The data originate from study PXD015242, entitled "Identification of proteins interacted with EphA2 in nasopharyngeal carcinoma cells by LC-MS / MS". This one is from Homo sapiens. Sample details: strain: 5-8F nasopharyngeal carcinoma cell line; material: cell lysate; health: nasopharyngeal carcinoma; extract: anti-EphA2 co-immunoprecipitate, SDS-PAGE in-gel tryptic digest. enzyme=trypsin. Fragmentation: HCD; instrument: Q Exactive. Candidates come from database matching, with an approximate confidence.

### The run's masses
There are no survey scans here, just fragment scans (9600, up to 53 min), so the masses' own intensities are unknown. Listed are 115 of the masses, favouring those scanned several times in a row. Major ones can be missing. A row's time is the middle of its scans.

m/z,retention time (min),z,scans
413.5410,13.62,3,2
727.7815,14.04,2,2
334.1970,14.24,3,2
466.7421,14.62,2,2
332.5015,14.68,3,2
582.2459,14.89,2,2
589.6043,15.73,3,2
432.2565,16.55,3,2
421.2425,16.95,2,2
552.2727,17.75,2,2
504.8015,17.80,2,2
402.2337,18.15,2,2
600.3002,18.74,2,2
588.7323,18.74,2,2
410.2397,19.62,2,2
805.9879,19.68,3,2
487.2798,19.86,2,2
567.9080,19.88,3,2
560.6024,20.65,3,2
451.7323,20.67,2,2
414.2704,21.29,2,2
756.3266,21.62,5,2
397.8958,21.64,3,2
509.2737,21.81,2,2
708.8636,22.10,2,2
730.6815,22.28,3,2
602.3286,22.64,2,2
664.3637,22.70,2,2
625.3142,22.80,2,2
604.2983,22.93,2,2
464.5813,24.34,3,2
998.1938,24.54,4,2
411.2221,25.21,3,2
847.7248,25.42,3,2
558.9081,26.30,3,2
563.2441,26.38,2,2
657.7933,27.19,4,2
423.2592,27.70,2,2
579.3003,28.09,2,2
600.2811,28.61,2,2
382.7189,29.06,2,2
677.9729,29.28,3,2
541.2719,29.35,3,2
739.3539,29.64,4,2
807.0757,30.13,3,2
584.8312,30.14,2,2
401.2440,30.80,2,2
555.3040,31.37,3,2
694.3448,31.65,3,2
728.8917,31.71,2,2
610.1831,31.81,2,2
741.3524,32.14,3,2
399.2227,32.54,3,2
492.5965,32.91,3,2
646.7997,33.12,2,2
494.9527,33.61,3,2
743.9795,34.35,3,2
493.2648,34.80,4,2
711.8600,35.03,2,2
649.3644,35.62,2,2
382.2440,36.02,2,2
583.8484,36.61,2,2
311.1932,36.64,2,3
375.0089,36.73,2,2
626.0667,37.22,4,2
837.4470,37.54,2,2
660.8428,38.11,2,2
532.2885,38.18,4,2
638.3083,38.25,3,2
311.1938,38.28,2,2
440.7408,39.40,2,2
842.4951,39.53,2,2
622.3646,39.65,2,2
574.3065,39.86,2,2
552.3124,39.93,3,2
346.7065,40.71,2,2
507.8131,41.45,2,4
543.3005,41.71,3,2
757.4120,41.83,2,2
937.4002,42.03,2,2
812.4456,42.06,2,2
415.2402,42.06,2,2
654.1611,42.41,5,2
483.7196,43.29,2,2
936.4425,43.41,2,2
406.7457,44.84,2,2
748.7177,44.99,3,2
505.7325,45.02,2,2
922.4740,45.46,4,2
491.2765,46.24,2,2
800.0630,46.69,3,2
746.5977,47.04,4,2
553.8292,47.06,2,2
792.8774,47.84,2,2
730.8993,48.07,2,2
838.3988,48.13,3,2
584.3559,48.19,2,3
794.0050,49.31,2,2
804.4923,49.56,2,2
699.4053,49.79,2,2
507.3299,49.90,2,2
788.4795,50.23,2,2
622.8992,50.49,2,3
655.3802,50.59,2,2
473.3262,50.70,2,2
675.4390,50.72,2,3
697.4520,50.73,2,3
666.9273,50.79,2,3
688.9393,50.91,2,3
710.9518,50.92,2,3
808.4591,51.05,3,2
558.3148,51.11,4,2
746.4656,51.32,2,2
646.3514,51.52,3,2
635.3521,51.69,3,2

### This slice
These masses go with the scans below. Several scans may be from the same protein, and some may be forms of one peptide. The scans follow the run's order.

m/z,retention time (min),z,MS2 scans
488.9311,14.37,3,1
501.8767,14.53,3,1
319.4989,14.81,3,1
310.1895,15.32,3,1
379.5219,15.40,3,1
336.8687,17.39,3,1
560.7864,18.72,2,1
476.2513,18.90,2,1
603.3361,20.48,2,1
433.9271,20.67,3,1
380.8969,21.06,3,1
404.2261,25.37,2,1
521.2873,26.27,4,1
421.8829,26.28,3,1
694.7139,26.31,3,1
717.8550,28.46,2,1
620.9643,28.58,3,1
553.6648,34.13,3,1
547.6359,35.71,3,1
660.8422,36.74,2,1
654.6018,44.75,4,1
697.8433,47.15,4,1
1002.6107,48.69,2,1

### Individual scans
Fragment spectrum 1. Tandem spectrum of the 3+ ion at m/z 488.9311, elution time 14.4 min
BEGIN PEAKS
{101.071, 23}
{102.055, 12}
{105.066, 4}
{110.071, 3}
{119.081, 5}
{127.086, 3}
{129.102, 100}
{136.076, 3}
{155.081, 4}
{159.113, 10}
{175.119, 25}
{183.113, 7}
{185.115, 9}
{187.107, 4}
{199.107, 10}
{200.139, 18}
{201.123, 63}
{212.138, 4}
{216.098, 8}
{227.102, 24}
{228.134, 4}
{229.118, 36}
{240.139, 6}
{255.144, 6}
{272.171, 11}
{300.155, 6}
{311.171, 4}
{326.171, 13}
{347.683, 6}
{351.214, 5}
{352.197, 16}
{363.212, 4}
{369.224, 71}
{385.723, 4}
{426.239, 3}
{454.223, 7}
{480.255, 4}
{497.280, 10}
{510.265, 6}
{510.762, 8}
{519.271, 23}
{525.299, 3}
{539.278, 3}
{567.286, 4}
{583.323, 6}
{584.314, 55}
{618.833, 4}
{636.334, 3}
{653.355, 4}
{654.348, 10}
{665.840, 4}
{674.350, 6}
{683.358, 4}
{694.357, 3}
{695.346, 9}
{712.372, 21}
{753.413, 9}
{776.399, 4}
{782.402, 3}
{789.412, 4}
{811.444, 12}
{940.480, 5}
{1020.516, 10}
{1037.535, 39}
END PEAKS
ID: VEAKPEVQSQPPR
Confidence in the match: 99%
Peak assignments:
101.071 → immonium Q
102.055 → immonium E
175.119 → y1
185.115 → y3(2+)
199.107 → PE-28 internal
200.139 → AK internal
201.123 → a2
216.098 → QS internal
227.102 → PE internal
228.134 → VQ internal
229.118 → b2
255.144 → y2-17
272.171 → y2
300.155 → b3
326.171 → PEV internal
347.683 → y6-18(2+)
351.214 → y3-18
352.197 → y3-17
369.224 → y3
480.255 → y4-17
497.280 → y4
510.265 → y9-18(2+)
510.762 → y9-17(2+)
519.271 → y9(2+)
525.299 → b5
567.286 → y5-17
583.323 → y10(2+)
584.314 → y5
618.833 → y11(2+)
636.334 → b6-18
654.348 → b6
674.350 → y12-18(2+)
683.358 → y12(2+)
694.357 → y6-18
695.346 → y6-17
712.372 → y6
753.413 → b7
811.444 → y7
940.480 → y8
1020.516 → y9-17
1037.535 → y9

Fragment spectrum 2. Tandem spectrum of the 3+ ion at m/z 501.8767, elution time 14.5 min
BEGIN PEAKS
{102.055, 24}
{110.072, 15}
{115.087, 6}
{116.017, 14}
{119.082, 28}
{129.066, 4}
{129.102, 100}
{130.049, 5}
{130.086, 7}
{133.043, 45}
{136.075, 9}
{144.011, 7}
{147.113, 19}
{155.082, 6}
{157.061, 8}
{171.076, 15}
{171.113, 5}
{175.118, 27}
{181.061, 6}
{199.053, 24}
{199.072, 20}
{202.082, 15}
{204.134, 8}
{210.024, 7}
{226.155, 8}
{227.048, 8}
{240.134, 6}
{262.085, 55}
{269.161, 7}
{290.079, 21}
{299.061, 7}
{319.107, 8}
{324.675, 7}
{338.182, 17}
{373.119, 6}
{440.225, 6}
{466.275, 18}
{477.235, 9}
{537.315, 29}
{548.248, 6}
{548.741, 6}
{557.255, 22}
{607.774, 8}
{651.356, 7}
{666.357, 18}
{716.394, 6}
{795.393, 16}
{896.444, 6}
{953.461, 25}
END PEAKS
ID: C(cam)ETC(cam)GTEEAKYR
Confidence in the match: 99%
Peak assignments:
102.055 → immonium E
133.043 → a1
136.075 → immonium Y
175.118 → y1
262.085 → a2
269.161 → y4(2+)
290.079 → b2
319.107 → TC(cam)G internal
324.675 → y5-18(2+)
338.182 → y2
373.119 → b3-18
466.275 → y3
477.235 → y8(2+)
537.315 → y4
548.248 → y9-18(2+)
548.741 → y9-17(2+)
557.255 → y9(2+)
607.774 → y10(2+)
666.357 → y5
795.393 → y6
896.444 → y7
953.461 → y8

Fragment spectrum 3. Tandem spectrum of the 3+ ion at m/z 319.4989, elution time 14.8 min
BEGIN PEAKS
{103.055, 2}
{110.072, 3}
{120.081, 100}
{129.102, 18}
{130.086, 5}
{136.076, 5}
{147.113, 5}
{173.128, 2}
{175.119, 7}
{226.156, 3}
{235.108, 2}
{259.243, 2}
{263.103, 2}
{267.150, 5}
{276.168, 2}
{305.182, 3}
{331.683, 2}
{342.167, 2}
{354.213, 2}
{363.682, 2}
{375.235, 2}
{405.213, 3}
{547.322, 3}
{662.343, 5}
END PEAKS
ID: FFDNKTGK
Confidence in the match: 99%
Peak assignments:
120.081 → immonium F
129.102 → y1-18
130.086 → y1-17
147.113 → y1
235.108 → FD-28 internal
263.103 → FD internal
267.150 → a2
305.182 → y3
331.683 → y6(2+)
405.213 → y7(2+)
547.322 → y5
662.343 → y6

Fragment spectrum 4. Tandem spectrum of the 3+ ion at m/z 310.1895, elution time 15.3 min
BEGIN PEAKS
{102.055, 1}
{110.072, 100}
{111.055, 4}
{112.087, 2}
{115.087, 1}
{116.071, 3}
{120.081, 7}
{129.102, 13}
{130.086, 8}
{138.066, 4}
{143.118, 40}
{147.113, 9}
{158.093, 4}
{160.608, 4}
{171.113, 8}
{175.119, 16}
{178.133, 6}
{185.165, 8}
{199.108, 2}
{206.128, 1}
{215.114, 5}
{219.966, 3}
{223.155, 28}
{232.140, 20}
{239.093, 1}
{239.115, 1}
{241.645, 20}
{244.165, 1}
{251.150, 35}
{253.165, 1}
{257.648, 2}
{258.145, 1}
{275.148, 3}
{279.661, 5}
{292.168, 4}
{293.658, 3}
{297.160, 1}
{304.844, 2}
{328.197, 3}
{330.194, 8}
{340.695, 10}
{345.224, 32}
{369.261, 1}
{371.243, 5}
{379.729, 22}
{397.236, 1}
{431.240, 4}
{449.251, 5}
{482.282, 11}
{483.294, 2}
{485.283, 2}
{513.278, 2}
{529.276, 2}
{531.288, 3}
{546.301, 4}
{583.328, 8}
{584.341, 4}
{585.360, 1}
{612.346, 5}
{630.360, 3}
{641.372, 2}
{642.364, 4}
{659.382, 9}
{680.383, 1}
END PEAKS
ID: GLVLRNEK
Confidence in the match: 80%
Peak assignments:
102.055 → immonium E
112.087 → immonium R-17
129.102 → y1-18
130.086 → y1-17
143.118 → a2
147.113 → y1
171.113 → b2
258.145 → y2-18
330.194 → y5(2+)
369.261 → VLR internal
379.729 → y6(2+)
513.278 → LRNE internal
529.276 → y4-17
546.301 → y4
641.372 → y5-18
659.382 → y5

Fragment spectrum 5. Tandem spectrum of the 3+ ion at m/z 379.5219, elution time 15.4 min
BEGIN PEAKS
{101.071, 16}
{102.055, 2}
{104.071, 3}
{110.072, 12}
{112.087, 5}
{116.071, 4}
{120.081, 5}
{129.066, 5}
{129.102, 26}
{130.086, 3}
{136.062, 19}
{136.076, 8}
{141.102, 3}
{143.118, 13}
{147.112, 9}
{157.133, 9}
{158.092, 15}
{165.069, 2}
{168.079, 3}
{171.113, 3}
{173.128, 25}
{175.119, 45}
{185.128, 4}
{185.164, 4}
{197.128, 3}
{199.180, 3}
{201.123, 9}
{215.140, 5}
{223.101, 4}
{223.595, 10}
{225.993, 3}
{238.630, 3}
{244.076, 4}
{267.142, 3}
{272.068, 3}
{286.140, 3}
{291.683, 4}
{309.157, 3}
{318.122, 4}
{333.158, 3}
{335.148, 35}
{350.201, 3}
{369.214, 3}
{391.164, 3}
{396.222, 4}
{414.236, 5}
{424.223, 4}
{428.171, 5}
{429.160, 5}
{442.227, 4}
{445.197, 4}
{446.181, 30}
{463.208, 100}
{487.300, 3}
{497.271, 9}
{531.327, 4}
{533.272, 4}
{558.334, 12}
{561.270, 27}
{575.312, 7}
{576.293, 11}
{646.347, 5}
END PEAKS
ID: M(ox)KDLGIQC(cam)R
Confidence in the match: 95%
Peak assignments:
101.071 → immonium Q
112.087 → immonium R-17
143.118 → LG-28 internal
158.092 → y1-17
168.079 → y2(2+)
171.113 → LG internal
175.119 → y1
223.595 → y3-17(2+)
286.140 → DLG internal
318.122 → y2-17
335.148 → y2
391.164 → b3
414.236 → KDLG internal
445.197 → y3-18
446.181 → y3-17
463.208 → y3
497.271 → b5-64
533.272 → a5
561.270 → b5
576.293 → y4

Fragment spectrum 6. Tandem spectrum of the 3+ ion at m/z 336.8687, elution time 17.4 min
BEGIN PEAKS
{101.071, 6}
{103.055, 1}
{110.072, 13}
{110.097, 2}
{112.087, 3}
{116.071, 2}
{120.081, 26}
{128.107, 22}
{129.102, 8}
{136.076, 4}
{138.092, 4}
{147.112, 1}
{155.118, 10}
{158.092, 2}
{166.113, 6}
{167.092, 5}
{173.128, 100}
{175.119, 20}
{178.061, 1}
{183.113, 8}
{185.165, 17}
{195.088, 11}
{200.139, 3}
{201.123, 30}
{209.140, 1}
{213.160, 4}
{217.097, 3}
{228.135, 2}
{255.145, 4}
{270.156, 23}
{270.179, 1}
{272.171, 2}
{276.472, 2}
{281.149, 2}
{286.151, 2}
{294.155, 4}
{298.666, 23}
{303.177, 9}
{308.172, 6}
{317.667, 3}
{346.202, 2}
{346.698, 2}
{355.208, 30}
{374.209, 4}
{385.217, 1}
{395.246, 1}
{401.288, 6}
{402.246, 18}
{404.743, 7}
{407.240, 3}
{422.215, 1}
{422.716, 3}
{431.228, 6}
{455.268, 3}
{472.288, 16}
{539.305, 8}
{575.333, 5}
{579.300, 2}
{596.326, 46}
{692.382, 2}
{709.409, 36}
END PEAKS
ID: VTVLGHVQR
Confidence in the match: 99%
Peak assignments:
101.071 → immonium Q
110.072 → immonium H
112.087 → immonium R-17
158.092 → y1-17
167.092 → GH-28 internal
173.128 → a2
175.119 → y1
183.113 → b2-18
185.165 → VL-28 internal
195.088 → GH internal
200.139 → VQ-28 internal
201.123 → b2
213.160 → VL internal
228.135 → VQ internal
270.156 → y4(2+)
270.179 → VLG internal
286.151 → y2-17
294.155 → GHV internal
298.666 → y5(2+)
303.177 → y2
308.172 → LGH internal
346.698 → y6-17(2+)
355.208 → y6(2+)
385.217 → y3-17
402.246 → y3
404.743 → y7(2+)
407.240 → VLGH internal
422.215 → GHVQ internal
455.268 → y8(2+)
539.305 → y4
579.300 → y5-17
596.326 → y5
692.382 → y6-17
709.409 → y6

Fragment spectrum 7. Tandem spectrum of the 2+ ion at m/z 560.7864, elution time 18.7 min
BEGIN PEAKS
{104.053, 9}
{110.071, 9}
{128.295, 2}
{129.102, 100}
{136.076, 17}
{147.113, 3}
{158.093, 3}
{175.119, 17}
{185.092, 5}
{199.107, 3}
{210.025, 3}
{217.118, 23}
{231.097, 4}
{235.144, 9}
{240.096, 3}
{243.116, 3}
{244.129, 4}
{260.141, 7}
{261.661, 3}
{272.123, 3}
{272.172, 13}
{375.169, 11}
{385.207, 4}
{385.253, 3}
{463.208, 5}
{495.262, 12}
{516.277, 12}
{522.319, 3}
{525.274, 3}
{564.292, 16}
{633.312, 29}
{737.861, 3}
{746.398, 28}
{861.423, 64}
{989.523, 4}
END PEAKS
Compared with scan 5, this peptide measures about 15.99 Da lighter. Shared peaks include scan 5's y1 and y3. Moved by the same mass: that scan's b3 to 375.169.
ID: MKDLGIQC(cam)R
Confidence in the match: 90%
Peak assignments:
104.053 → immonium M
158.093 → y1-17
175.119 → y1
243.116 → b2-17
244.129 → KD internal
260.141 → b2
375.169 → b3
463.208 → y3
495.262 → y8(2+)
633.312 → y5
746.398 → y6
861.423 → y7
989.523 → y8

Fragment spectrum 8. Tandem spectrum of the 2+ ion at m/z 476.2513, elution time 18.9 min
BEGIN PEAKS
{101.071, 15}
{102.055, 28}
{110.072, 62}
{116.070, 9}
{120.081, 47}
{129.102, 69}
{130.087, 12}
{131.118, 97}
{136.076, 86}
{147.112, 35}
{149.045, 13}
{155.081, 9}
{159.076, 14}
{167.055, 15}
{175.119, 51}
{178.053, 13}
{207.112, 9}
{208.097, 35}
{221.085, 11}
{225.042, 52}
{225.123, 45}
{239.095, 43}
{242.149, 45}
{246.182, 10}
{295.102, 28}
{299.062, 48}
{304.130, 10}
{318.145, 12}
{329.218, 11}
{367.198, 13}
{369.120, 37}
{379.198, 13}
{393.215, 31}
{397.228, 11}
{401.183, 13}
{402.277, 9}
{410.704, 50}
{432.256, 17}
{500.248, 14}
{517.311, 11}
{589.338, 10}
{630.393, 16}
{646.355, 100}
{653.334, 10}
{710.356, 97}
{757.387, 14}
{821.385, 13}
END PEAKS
ID: LQGPYM(ox)VK
Confidence in the match: 99%
Peak assignments:
101.071 → immonium Q
129.102 → y1-18
130.087 → y1-17
136.076 → immonium Y
147.112 → y1
225.123 → b2-17
242.149 → b2
246.182 → y2
318.145 → GPY internal
329.218 → y3-64
379.198 → b4-17
393.215 → y3
589.338 → y5-64
646.355 → y6-64
653.334 → y5
710.356 → y6
821.385 → y7-17

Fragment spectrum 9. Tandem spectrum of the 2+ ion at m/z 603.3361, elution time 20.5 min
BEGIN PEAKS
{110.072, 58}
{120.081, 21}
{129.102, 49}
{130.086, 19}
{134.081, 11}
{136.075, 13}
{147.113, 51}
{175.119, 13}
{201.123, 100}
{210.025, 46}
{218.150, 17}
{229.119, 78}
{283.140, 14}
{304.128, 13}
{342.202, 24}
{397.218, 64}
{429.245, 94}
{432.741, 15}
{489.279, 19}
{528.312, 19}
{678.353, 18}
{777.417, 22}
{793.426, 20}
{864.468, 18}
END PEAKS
ID: no reliable match

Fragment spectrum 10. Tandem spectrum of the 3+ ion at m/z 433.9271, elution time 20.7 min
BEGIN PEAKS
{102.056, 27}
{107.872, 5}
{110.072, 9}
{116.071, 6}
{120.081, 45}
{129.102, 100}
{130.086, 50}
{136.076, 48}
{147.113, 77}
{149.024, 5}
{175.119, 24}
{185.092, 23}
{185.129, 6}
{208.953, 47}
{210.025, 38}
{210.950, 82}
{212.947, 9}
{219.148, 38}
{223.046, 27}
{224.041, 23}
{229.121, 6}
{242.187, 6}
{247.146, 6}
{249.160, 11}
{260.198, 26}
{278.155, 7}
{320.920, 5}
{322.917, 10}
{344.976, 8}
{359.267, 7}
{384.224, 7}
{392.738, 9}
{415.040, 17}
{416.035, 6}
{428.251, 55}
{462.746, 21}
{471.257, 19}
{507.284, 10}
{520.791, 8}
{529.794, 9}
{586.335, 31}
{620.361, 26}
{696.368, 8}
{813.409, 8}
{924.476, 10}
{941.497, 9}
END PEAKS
ID: KIREGQ(deam)VEVLK
Confidence in the match: 90%
Peak assignments:
102.056 → immonium E
129.102 → y1-18
130.086 → y1-17
147.113 → y1
242.187 → b2
260.198 → y2
359.267 → y3
428.251 → p-17(3+)
462.746 → b8-17(2+)
471.257 → b8(2+)
520.791 → b9(2+)
529.794 → y9(2+)
586.335 → y10(2+)
696.368 → b6-17
924.476 → b8-17
941.497 → b8

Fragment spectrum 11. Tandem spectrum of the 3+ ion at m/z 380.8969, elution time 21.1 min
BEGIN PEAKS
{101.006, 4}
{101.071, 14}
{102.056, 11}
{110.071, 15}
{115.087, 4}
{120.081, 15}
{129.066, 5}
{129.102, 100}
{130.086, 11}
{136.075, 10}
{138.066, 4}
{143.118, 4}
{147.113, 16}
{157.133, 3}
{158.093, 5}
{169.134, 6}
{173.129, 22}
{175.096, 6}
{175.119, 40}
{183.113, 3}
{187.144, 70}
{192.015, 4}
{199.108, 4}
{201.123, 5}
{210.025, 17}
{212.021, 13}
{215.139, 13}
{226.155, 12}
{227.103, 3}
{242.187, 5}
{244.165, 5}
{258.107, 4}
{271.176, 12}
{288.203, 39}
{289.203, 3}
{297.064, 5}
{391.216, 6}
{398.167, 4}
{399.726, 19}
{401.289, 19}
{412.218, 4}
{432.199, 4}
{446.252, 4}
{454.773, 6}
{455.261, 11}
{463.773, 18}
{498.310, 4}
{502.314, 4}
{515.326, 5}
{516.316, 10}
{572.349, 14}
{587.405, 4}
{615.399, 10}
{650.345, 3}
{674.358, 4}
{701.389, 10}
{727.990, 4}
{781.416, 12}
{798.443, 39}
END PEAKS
ID: TLKPEGNILR
Confidence in the match: 99%
Peak assignments:
102.056 → immonium E
158.093 → y1-17
175.119 → y1
187.144 → a2
199.108 → PE-28 internal
215.139 → b2
226.155 → KP internal
227.103 → PE internal
242.187 → LK internal
271.176 → y2-17
288.203 → y2
391.216 → y7-17(2+)
398.167 → PEGN internal
399.726 → y7(2+)
401.289 → y3
412.218 → KPEG internal
454.773 → y8-18(2+)
455.261 → y8-17(2+)
463.773 → y8(2+)
498.310 → y4-17
515.326 → y4
572.349 → y5
701.389 → y6
781.416 → y7-17
798.443 → y7

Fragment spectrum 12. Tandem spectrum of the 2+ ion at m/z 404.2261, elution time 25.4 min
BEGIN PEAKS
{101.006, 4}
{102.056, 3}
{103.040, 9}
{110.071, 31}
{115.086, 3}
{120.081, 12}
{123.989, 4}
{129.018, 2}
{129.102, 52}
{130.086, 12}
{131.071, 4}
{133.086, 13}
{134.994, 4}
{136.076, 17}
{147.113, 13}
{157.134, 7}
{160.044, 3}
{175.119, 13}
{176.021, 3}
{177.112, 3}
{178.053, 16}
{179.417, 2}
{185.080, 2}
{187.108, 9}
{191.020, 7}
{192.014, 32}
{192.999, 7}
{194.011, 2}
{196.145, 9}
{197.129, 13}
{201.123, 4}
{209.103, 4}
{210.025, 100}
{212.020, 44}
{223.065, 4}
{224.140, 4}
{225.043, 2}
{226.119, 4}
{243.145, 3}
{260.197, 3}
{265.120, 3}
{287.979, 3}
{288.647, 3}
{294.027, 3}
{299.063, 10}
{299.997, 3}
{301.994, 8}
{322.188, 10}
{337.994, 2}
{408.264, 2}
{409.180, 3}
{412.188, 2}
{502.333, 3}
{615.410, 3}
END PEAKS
ID: not identified

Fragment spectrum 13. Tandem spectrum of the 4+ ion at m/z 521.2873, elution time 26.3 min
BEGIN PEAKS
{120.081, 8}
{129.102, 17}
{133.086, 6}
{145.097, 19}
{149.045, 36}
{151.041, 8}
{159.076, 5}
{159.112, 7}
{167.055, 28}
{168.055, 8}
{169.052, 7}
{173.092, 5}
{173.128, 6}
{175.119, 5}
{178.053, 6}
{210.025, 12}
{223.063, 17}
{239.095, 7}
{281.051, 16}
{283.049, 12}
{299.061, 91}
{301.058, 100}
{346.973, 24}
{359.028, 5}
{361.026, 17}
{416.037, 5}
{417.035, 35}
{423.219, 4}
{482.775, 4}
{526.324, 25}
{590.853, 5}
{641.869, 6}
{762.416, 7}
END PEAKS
ID: TASVSINQTEPPKVRLEGR
Confidence in the match: 90%
Peak assignments:
145.097 → a2
173.092 → b2
175.119 → y1
526.324 → y9(2+)
590.853 → y10(2+)
762.416 → y13(2+)

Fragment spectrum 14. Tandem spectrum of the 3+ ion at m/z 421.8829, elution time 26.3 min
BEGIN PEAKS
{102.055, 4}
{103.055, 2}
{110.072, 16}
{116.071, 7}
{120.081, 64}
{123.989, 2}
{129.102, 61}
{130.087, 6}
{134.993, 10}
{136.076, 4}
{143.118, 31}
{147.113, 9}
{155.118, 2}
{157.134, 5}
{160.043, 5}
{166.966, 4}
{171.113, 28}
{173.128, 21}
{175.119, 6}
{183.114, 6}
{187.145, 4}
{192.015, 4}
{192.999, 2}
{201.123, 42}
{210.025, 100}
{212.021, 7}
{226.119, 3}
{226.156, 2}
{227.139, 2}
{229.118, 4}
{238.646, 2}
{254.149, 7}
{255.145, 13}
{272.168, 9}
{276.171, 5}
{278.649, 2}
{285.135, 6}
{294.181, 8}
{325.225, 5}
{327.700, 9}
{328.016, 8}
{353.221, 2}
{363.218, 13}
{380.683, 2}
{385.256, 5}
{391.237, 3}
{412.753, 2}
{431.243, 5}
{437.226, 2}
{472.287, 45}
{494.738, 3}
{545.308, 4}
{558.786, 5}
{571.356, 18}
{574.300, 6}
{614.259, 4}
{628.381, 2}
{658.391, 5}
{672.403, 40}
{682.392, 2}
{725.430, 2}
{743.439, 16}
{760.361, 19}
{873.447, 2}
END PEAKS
ID: FKDLGEE(me)HFK
Confidence in the match: 70%
Peak assignments:
102.055 → immonium E
110.072 → immonium H
120.081 → immonium F
129.102 → y1-18
130.087 → y1-17
147.113 → y1
276.171 → b2
278.649 → y4-18(2+)
294.181 → y2
380.683 → y6(2+)
431.243 → y3
437.226 → y7(2+)
494.738 → y8(2+)
558.786 → y9(2+)
574.300 → y4
760.361 → y6
873.447 → y7

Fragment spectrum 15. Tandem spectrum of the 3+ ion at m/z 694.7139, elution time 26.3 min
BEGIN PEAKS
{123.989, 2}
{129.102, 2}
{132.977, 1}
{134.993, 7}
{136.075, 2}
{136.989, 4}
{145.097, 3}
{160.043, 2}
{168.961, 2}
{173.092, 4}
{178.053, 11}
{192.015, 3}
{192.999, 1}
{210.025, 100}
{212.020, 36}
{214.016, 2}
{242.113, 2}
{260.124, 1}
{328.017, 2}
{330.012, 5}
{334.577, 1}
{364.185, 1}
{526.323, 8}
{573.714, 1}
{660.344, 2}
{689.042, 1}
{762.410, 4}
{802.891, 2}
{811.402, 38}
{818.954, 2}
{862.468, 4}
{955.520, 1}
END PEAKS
Same neutral mass as scan 13, in a different charge state and at about the same time. Recurring here: scan 13's b2, y9(2+) and y13(2+).
ID: TASVSINQTEPPKVRLEGR
Confidence in the match: 90%
Peak assignments:
145.097 → a2
173.092 → b2
242.113 → b3-18
260.124 → b3
526.323 → y9(2+)
689.042 → p-17(3+)
762.410 → y13(2+)
818.954 → y14(2+)
862.468 → y15(2+)
955.520 → y17(2+)

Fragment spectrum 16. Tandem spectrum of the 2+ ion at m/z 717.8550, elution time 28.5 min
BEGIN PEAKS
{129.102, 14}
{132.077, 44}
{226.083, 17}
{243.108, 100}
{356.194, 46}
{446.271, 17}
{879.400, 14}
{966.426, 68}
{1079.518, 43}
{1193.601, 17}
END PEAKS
ID: NQLLSC(cam)SADGTVR(me)
Confidence in the match: 30%
Could also be: NQLLSC(cam)SAD(me)GTVR, 10%
Peak assignments for the first candidate:
226.083 → b2-17
243.108 → b2
356.194 → b3
446.271 → y4
879.400 → y8
966.426 → y9
1079.518 → y10

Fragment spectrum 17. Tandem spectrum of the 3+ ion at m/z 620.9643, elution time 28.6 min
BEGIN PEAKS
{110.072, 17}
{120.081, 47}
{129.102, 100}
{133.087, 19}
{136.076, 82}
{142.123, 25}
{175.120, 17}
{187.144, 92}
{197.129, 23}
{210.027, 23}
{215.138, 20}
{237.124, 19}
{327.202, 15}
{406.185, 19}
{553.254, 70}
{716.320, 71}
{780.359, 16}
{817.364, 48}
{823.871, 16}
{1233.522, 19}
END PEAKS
ID: KTSLPTEDTATYFC(cam)AR
Confidence in the match: 90%
Peak assignments:
120.081 → immonium F
136.076 → immonium Y
175.120 → y1
406.185 → y3
553.254 → y4
716.320 → y5
817.364 → y6
1233.522 → y10

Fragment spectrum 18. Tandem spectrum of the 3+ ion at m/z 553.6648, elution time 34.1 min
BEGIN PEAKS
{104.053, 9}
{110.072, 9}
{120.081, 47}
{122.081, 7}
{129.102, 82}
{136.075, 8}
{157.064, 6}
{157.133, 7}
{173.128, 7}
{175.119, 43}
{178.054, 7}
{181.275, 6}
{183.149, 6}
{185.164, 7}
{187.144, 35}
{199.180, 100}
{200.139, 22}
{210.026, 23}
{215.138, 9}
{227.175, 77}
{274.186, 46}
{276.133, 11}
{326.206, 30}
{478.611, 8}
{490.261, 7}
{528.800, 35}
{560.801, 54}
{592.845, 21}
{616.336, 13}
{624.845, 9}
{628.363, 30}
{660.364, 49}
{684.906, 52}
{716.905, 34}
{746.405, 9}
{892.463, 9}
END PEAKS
ID: ILIAKPIM(ox)FRGEVR
Confidence in the match: 90%
Peak assignments:
104.053 → immonium M
120.081 → immonium F
175.119 → y1
199.180 → a2
200.139 → AK internal
227.175 → b2
274.186 → y2
528.800 → y9-64(2+)
560.801 → y9(2+)
592.845 → y10-64(2+)
616.336 → y10-17(2+)
624.845 → y10(2+)
628.363 → y11-64(2+)
660.364 → y11(2+)
684.906 → y12-64(2+)
716.905 → y12(2+)

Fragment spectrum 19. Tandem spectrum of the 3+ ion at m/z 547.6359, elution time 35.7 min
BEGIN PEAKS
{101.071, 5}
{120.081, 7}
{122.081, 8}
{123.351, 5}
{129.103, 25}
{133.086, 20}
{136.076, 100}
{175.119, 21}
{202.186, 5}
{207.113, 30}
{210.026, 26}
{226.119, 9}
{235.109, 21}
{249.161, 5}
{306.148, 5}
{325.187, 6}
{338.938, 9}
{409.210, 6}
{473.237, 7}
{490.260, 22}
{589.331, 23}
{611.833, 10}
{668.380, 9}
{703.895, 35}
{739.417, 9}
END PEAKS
ID: YAALYQPLFDKRR
Confidence in the match: 90%
Peak assignments:
101.071 → immonium Q
120.081 → immonium F
136.076 → immonium Y
175.119 → y1
207.113 → a2
226.119 → QP internal
235.109 → b2
306.148 → b3
473.237 → PLFD internal
611.833 → y9(2+)
668.380 → y10(2+)
703.895 → y11(2+)
739.417 → y12(2+)

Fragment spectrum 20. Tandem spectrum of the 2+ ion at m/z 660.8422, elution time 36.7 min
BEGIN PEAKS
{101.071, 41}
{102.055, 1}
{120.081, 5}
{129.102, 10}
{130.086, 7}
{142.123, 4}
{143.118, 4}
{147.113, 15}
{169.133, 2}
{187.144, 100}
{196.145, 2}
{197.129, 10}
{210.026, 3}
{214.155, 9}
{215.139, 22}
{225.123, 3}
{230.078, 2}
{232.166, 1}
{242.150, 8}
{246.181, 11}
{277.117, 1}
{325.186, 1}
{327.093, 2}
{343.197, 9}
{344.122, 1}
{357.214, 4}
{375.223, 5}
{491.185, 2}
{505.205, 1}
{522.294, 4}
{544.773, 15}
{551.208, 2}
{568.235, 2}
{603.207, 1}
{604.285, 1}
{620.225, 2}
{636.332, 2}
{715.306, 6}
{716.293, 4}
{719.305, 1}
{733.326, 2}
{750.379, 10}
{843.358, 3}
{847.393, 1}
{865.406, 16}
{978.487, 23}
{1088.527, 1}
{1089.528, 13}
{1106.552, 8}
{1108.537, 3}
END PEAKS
ID: TLQLDNNFEVK
Confidence in the match: 99%
Peak assignments:
101.071 → immonium Q
102.055 → immonium E
120.081 → immonium F
129.102 → y1-18
130.086 → y1-17
147.113 → y1
187.144 → a2
197.129 → b2-18
214.155 → LQ-28 internal
215.139 → b2
230.078 → DN internal
242.150 → LQ internal
246.181 → y2
277.117 → FE internal
325.186 → b3-18
343.197 → b3
344.122 → DNN internal
357.214 → y3-18
375.223 → y3
491.185 → DNNF internal
505.205 → NNFE internal
522.294 → y4
544.773 → y9-18(2+)
636.332 → y5
750.379 → y6
847.393 → y7-18
865.406 → y7
978.487 → y8
1088.527 → y9-18
1089.528 → y9-17
1106.552 → y9

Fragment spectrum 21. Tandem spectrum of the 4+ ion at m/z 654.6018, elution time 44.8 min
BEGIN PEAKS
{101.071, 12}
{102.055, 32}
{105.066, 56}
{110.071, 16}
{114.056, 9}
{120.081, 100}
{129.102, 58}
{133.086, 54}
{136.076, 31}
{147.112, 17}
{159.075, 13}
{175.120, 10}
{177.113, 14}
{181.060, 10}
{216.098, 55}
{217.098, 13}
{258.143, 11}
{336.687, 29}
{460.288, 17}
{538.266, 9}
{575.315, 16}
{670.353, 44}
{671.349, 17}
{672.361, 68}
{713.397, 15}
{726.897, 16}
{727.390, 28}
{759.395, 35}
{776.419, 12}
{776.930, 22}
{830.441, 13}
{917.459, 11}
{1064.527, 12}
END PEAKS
ID: not identified

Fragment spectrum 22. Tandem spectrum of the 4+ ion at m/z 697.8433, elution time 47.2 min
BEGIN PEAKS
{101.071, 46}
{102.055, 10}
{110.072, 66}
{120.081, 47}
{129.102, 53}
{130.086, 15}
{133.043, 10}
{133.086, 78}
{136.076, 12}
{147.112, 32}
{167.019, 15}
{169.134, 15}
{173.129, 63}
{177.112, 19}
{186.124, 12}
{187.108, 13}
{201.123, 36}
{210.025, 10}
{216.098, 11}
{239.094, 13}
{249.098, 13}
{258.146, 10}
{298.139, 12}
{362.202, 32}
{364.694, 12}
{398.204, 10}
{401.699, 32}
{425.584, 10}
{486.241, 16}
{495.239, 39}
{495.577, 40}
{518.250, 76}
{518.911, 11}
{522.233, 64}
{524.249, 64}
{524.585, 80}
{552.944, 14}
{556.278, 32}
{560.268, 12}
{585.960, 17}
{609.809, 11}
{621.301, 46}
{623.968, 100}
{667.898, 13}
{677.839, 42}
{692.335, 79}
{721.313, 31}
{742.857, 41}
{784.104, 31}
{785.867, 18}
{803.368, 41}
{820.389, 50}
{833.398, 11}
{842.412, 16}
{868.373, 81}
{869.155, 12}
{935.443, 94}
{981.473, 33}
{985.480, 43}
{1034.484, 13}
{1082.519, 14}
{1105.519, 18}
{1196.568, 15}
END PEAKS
ID: DRC(cam)KPVNTFVHESLADVQAVC(cam)SQK
Confidence in the match: 99%
Peak assignments:
101.071 → immonium Q
102.055 → immonium E
110.072 → immonium H
120.081 → immonium F
129.102 → y1-18
130.086 → y1-17
133.043 → immonium C(cam)
147.112 → y1
173.129 → SL-28 internal
201.123 → SL internal
216.098 → NT internal
258.146 → y2-17
362.202 → y3
401.699 → y7-18(2+)
486.241 → b8(2+)
495.239 → b12(3+)
495.577 → b12(3+) isotope
522.233 → y4
524.249 → b13(3+)
524.585 → y14(3+)
560.268 → b4
609.809 → y11(2+)
621.301 → y5
623.968 → b16(3+)
677.839 → b11(2+)
692.335 → y6
785.867 → b13(2+)
803.368 → y7-17
820.389 → y7
833.398 → b14-18(2+)
842.412 → b14(2+)
935.443 → b16(2+)
1034.484 → y9
1105.519 → y10

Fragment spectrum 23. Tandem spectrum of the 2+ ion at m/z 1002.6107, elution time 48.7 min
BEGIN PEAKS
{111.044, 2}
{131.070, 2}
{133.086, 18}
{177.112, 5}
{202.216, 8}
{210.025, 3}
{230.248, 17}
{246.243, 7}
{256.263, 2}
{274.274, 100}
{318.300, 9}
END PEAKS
ID: no peptide assigned

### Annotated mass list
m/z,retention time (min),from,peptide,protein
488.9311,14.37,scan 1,VEAKPEVQSQPPR,G3BP2
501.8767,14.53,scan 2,C(cam)ETC(cam)GTEEAKYR,ZNHIT6
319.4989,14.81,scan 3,FFDNKTGK,STRN3
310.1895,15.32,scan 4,GLVLRNEK (uncertain),"PFKL (or a close relative), if the peptide is right"
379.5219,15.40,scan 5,M(ox)KDLGIQC(cam)R,ELP3
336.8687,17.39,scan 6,VTVLGHVQR,PFKL (or a close relative)
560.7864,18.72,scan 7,MKDLGIQC(cam)R,ELP3
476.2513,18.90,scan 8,LQGPYM(ox)VK,ELP3
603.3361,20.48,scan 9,no label,-
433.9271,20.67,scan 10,KIREGQ(deam)VEVLK,CAVIN1
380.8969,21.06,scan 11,TLKPEGNILR,NOP53
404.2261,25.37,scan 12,no label,-
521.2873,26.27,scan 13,TASVSINQTEPPKVRLEGR,EPHA2
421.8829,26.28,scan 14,FKDLGEE(me)HFK (uncertain),"ALB of Bos taurus, a contaminant, if the peptide is right"
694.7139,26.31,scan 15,TASVSINQTEPPKVRLEGR,EPHA2
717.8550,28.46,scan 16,NQLLSC(cam)SADGTVR(me) (only a guess),"STRN3, if the peptide is right"
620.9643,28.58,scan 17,KTSLPTEDTATYFC(cam)AR,-
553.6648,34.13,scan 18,ILIAKPIM(ox)FRGEVR,G3BP2
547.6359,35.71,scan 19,YAALYQPLFDKRR,NAP1L4
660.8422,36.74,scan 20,TLQLDNNFEVK,PRPF19
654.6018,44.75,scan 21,no label,-
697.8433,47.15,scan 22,DRC(cam)KPVNTFVHESLADVQAVC(cam)SQK,"RNASE1 of Bos taurus, a contaminant"
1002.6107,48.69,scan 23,no label,-

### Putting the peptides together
- Scans 1 and 18: 2 peptides of Ras GTPase-activating protein-binding protein 2 (G3BP2, Q9UN86). These scans cover residues 278-290 and 388-401 of its 482 residues.
- Scans 5, 7 and 8: 2 peptides of Elongator complex protein 3 (ELP3, Q9H9T3). These scans cover residues 391-399 and 537-544 of its 547 residues.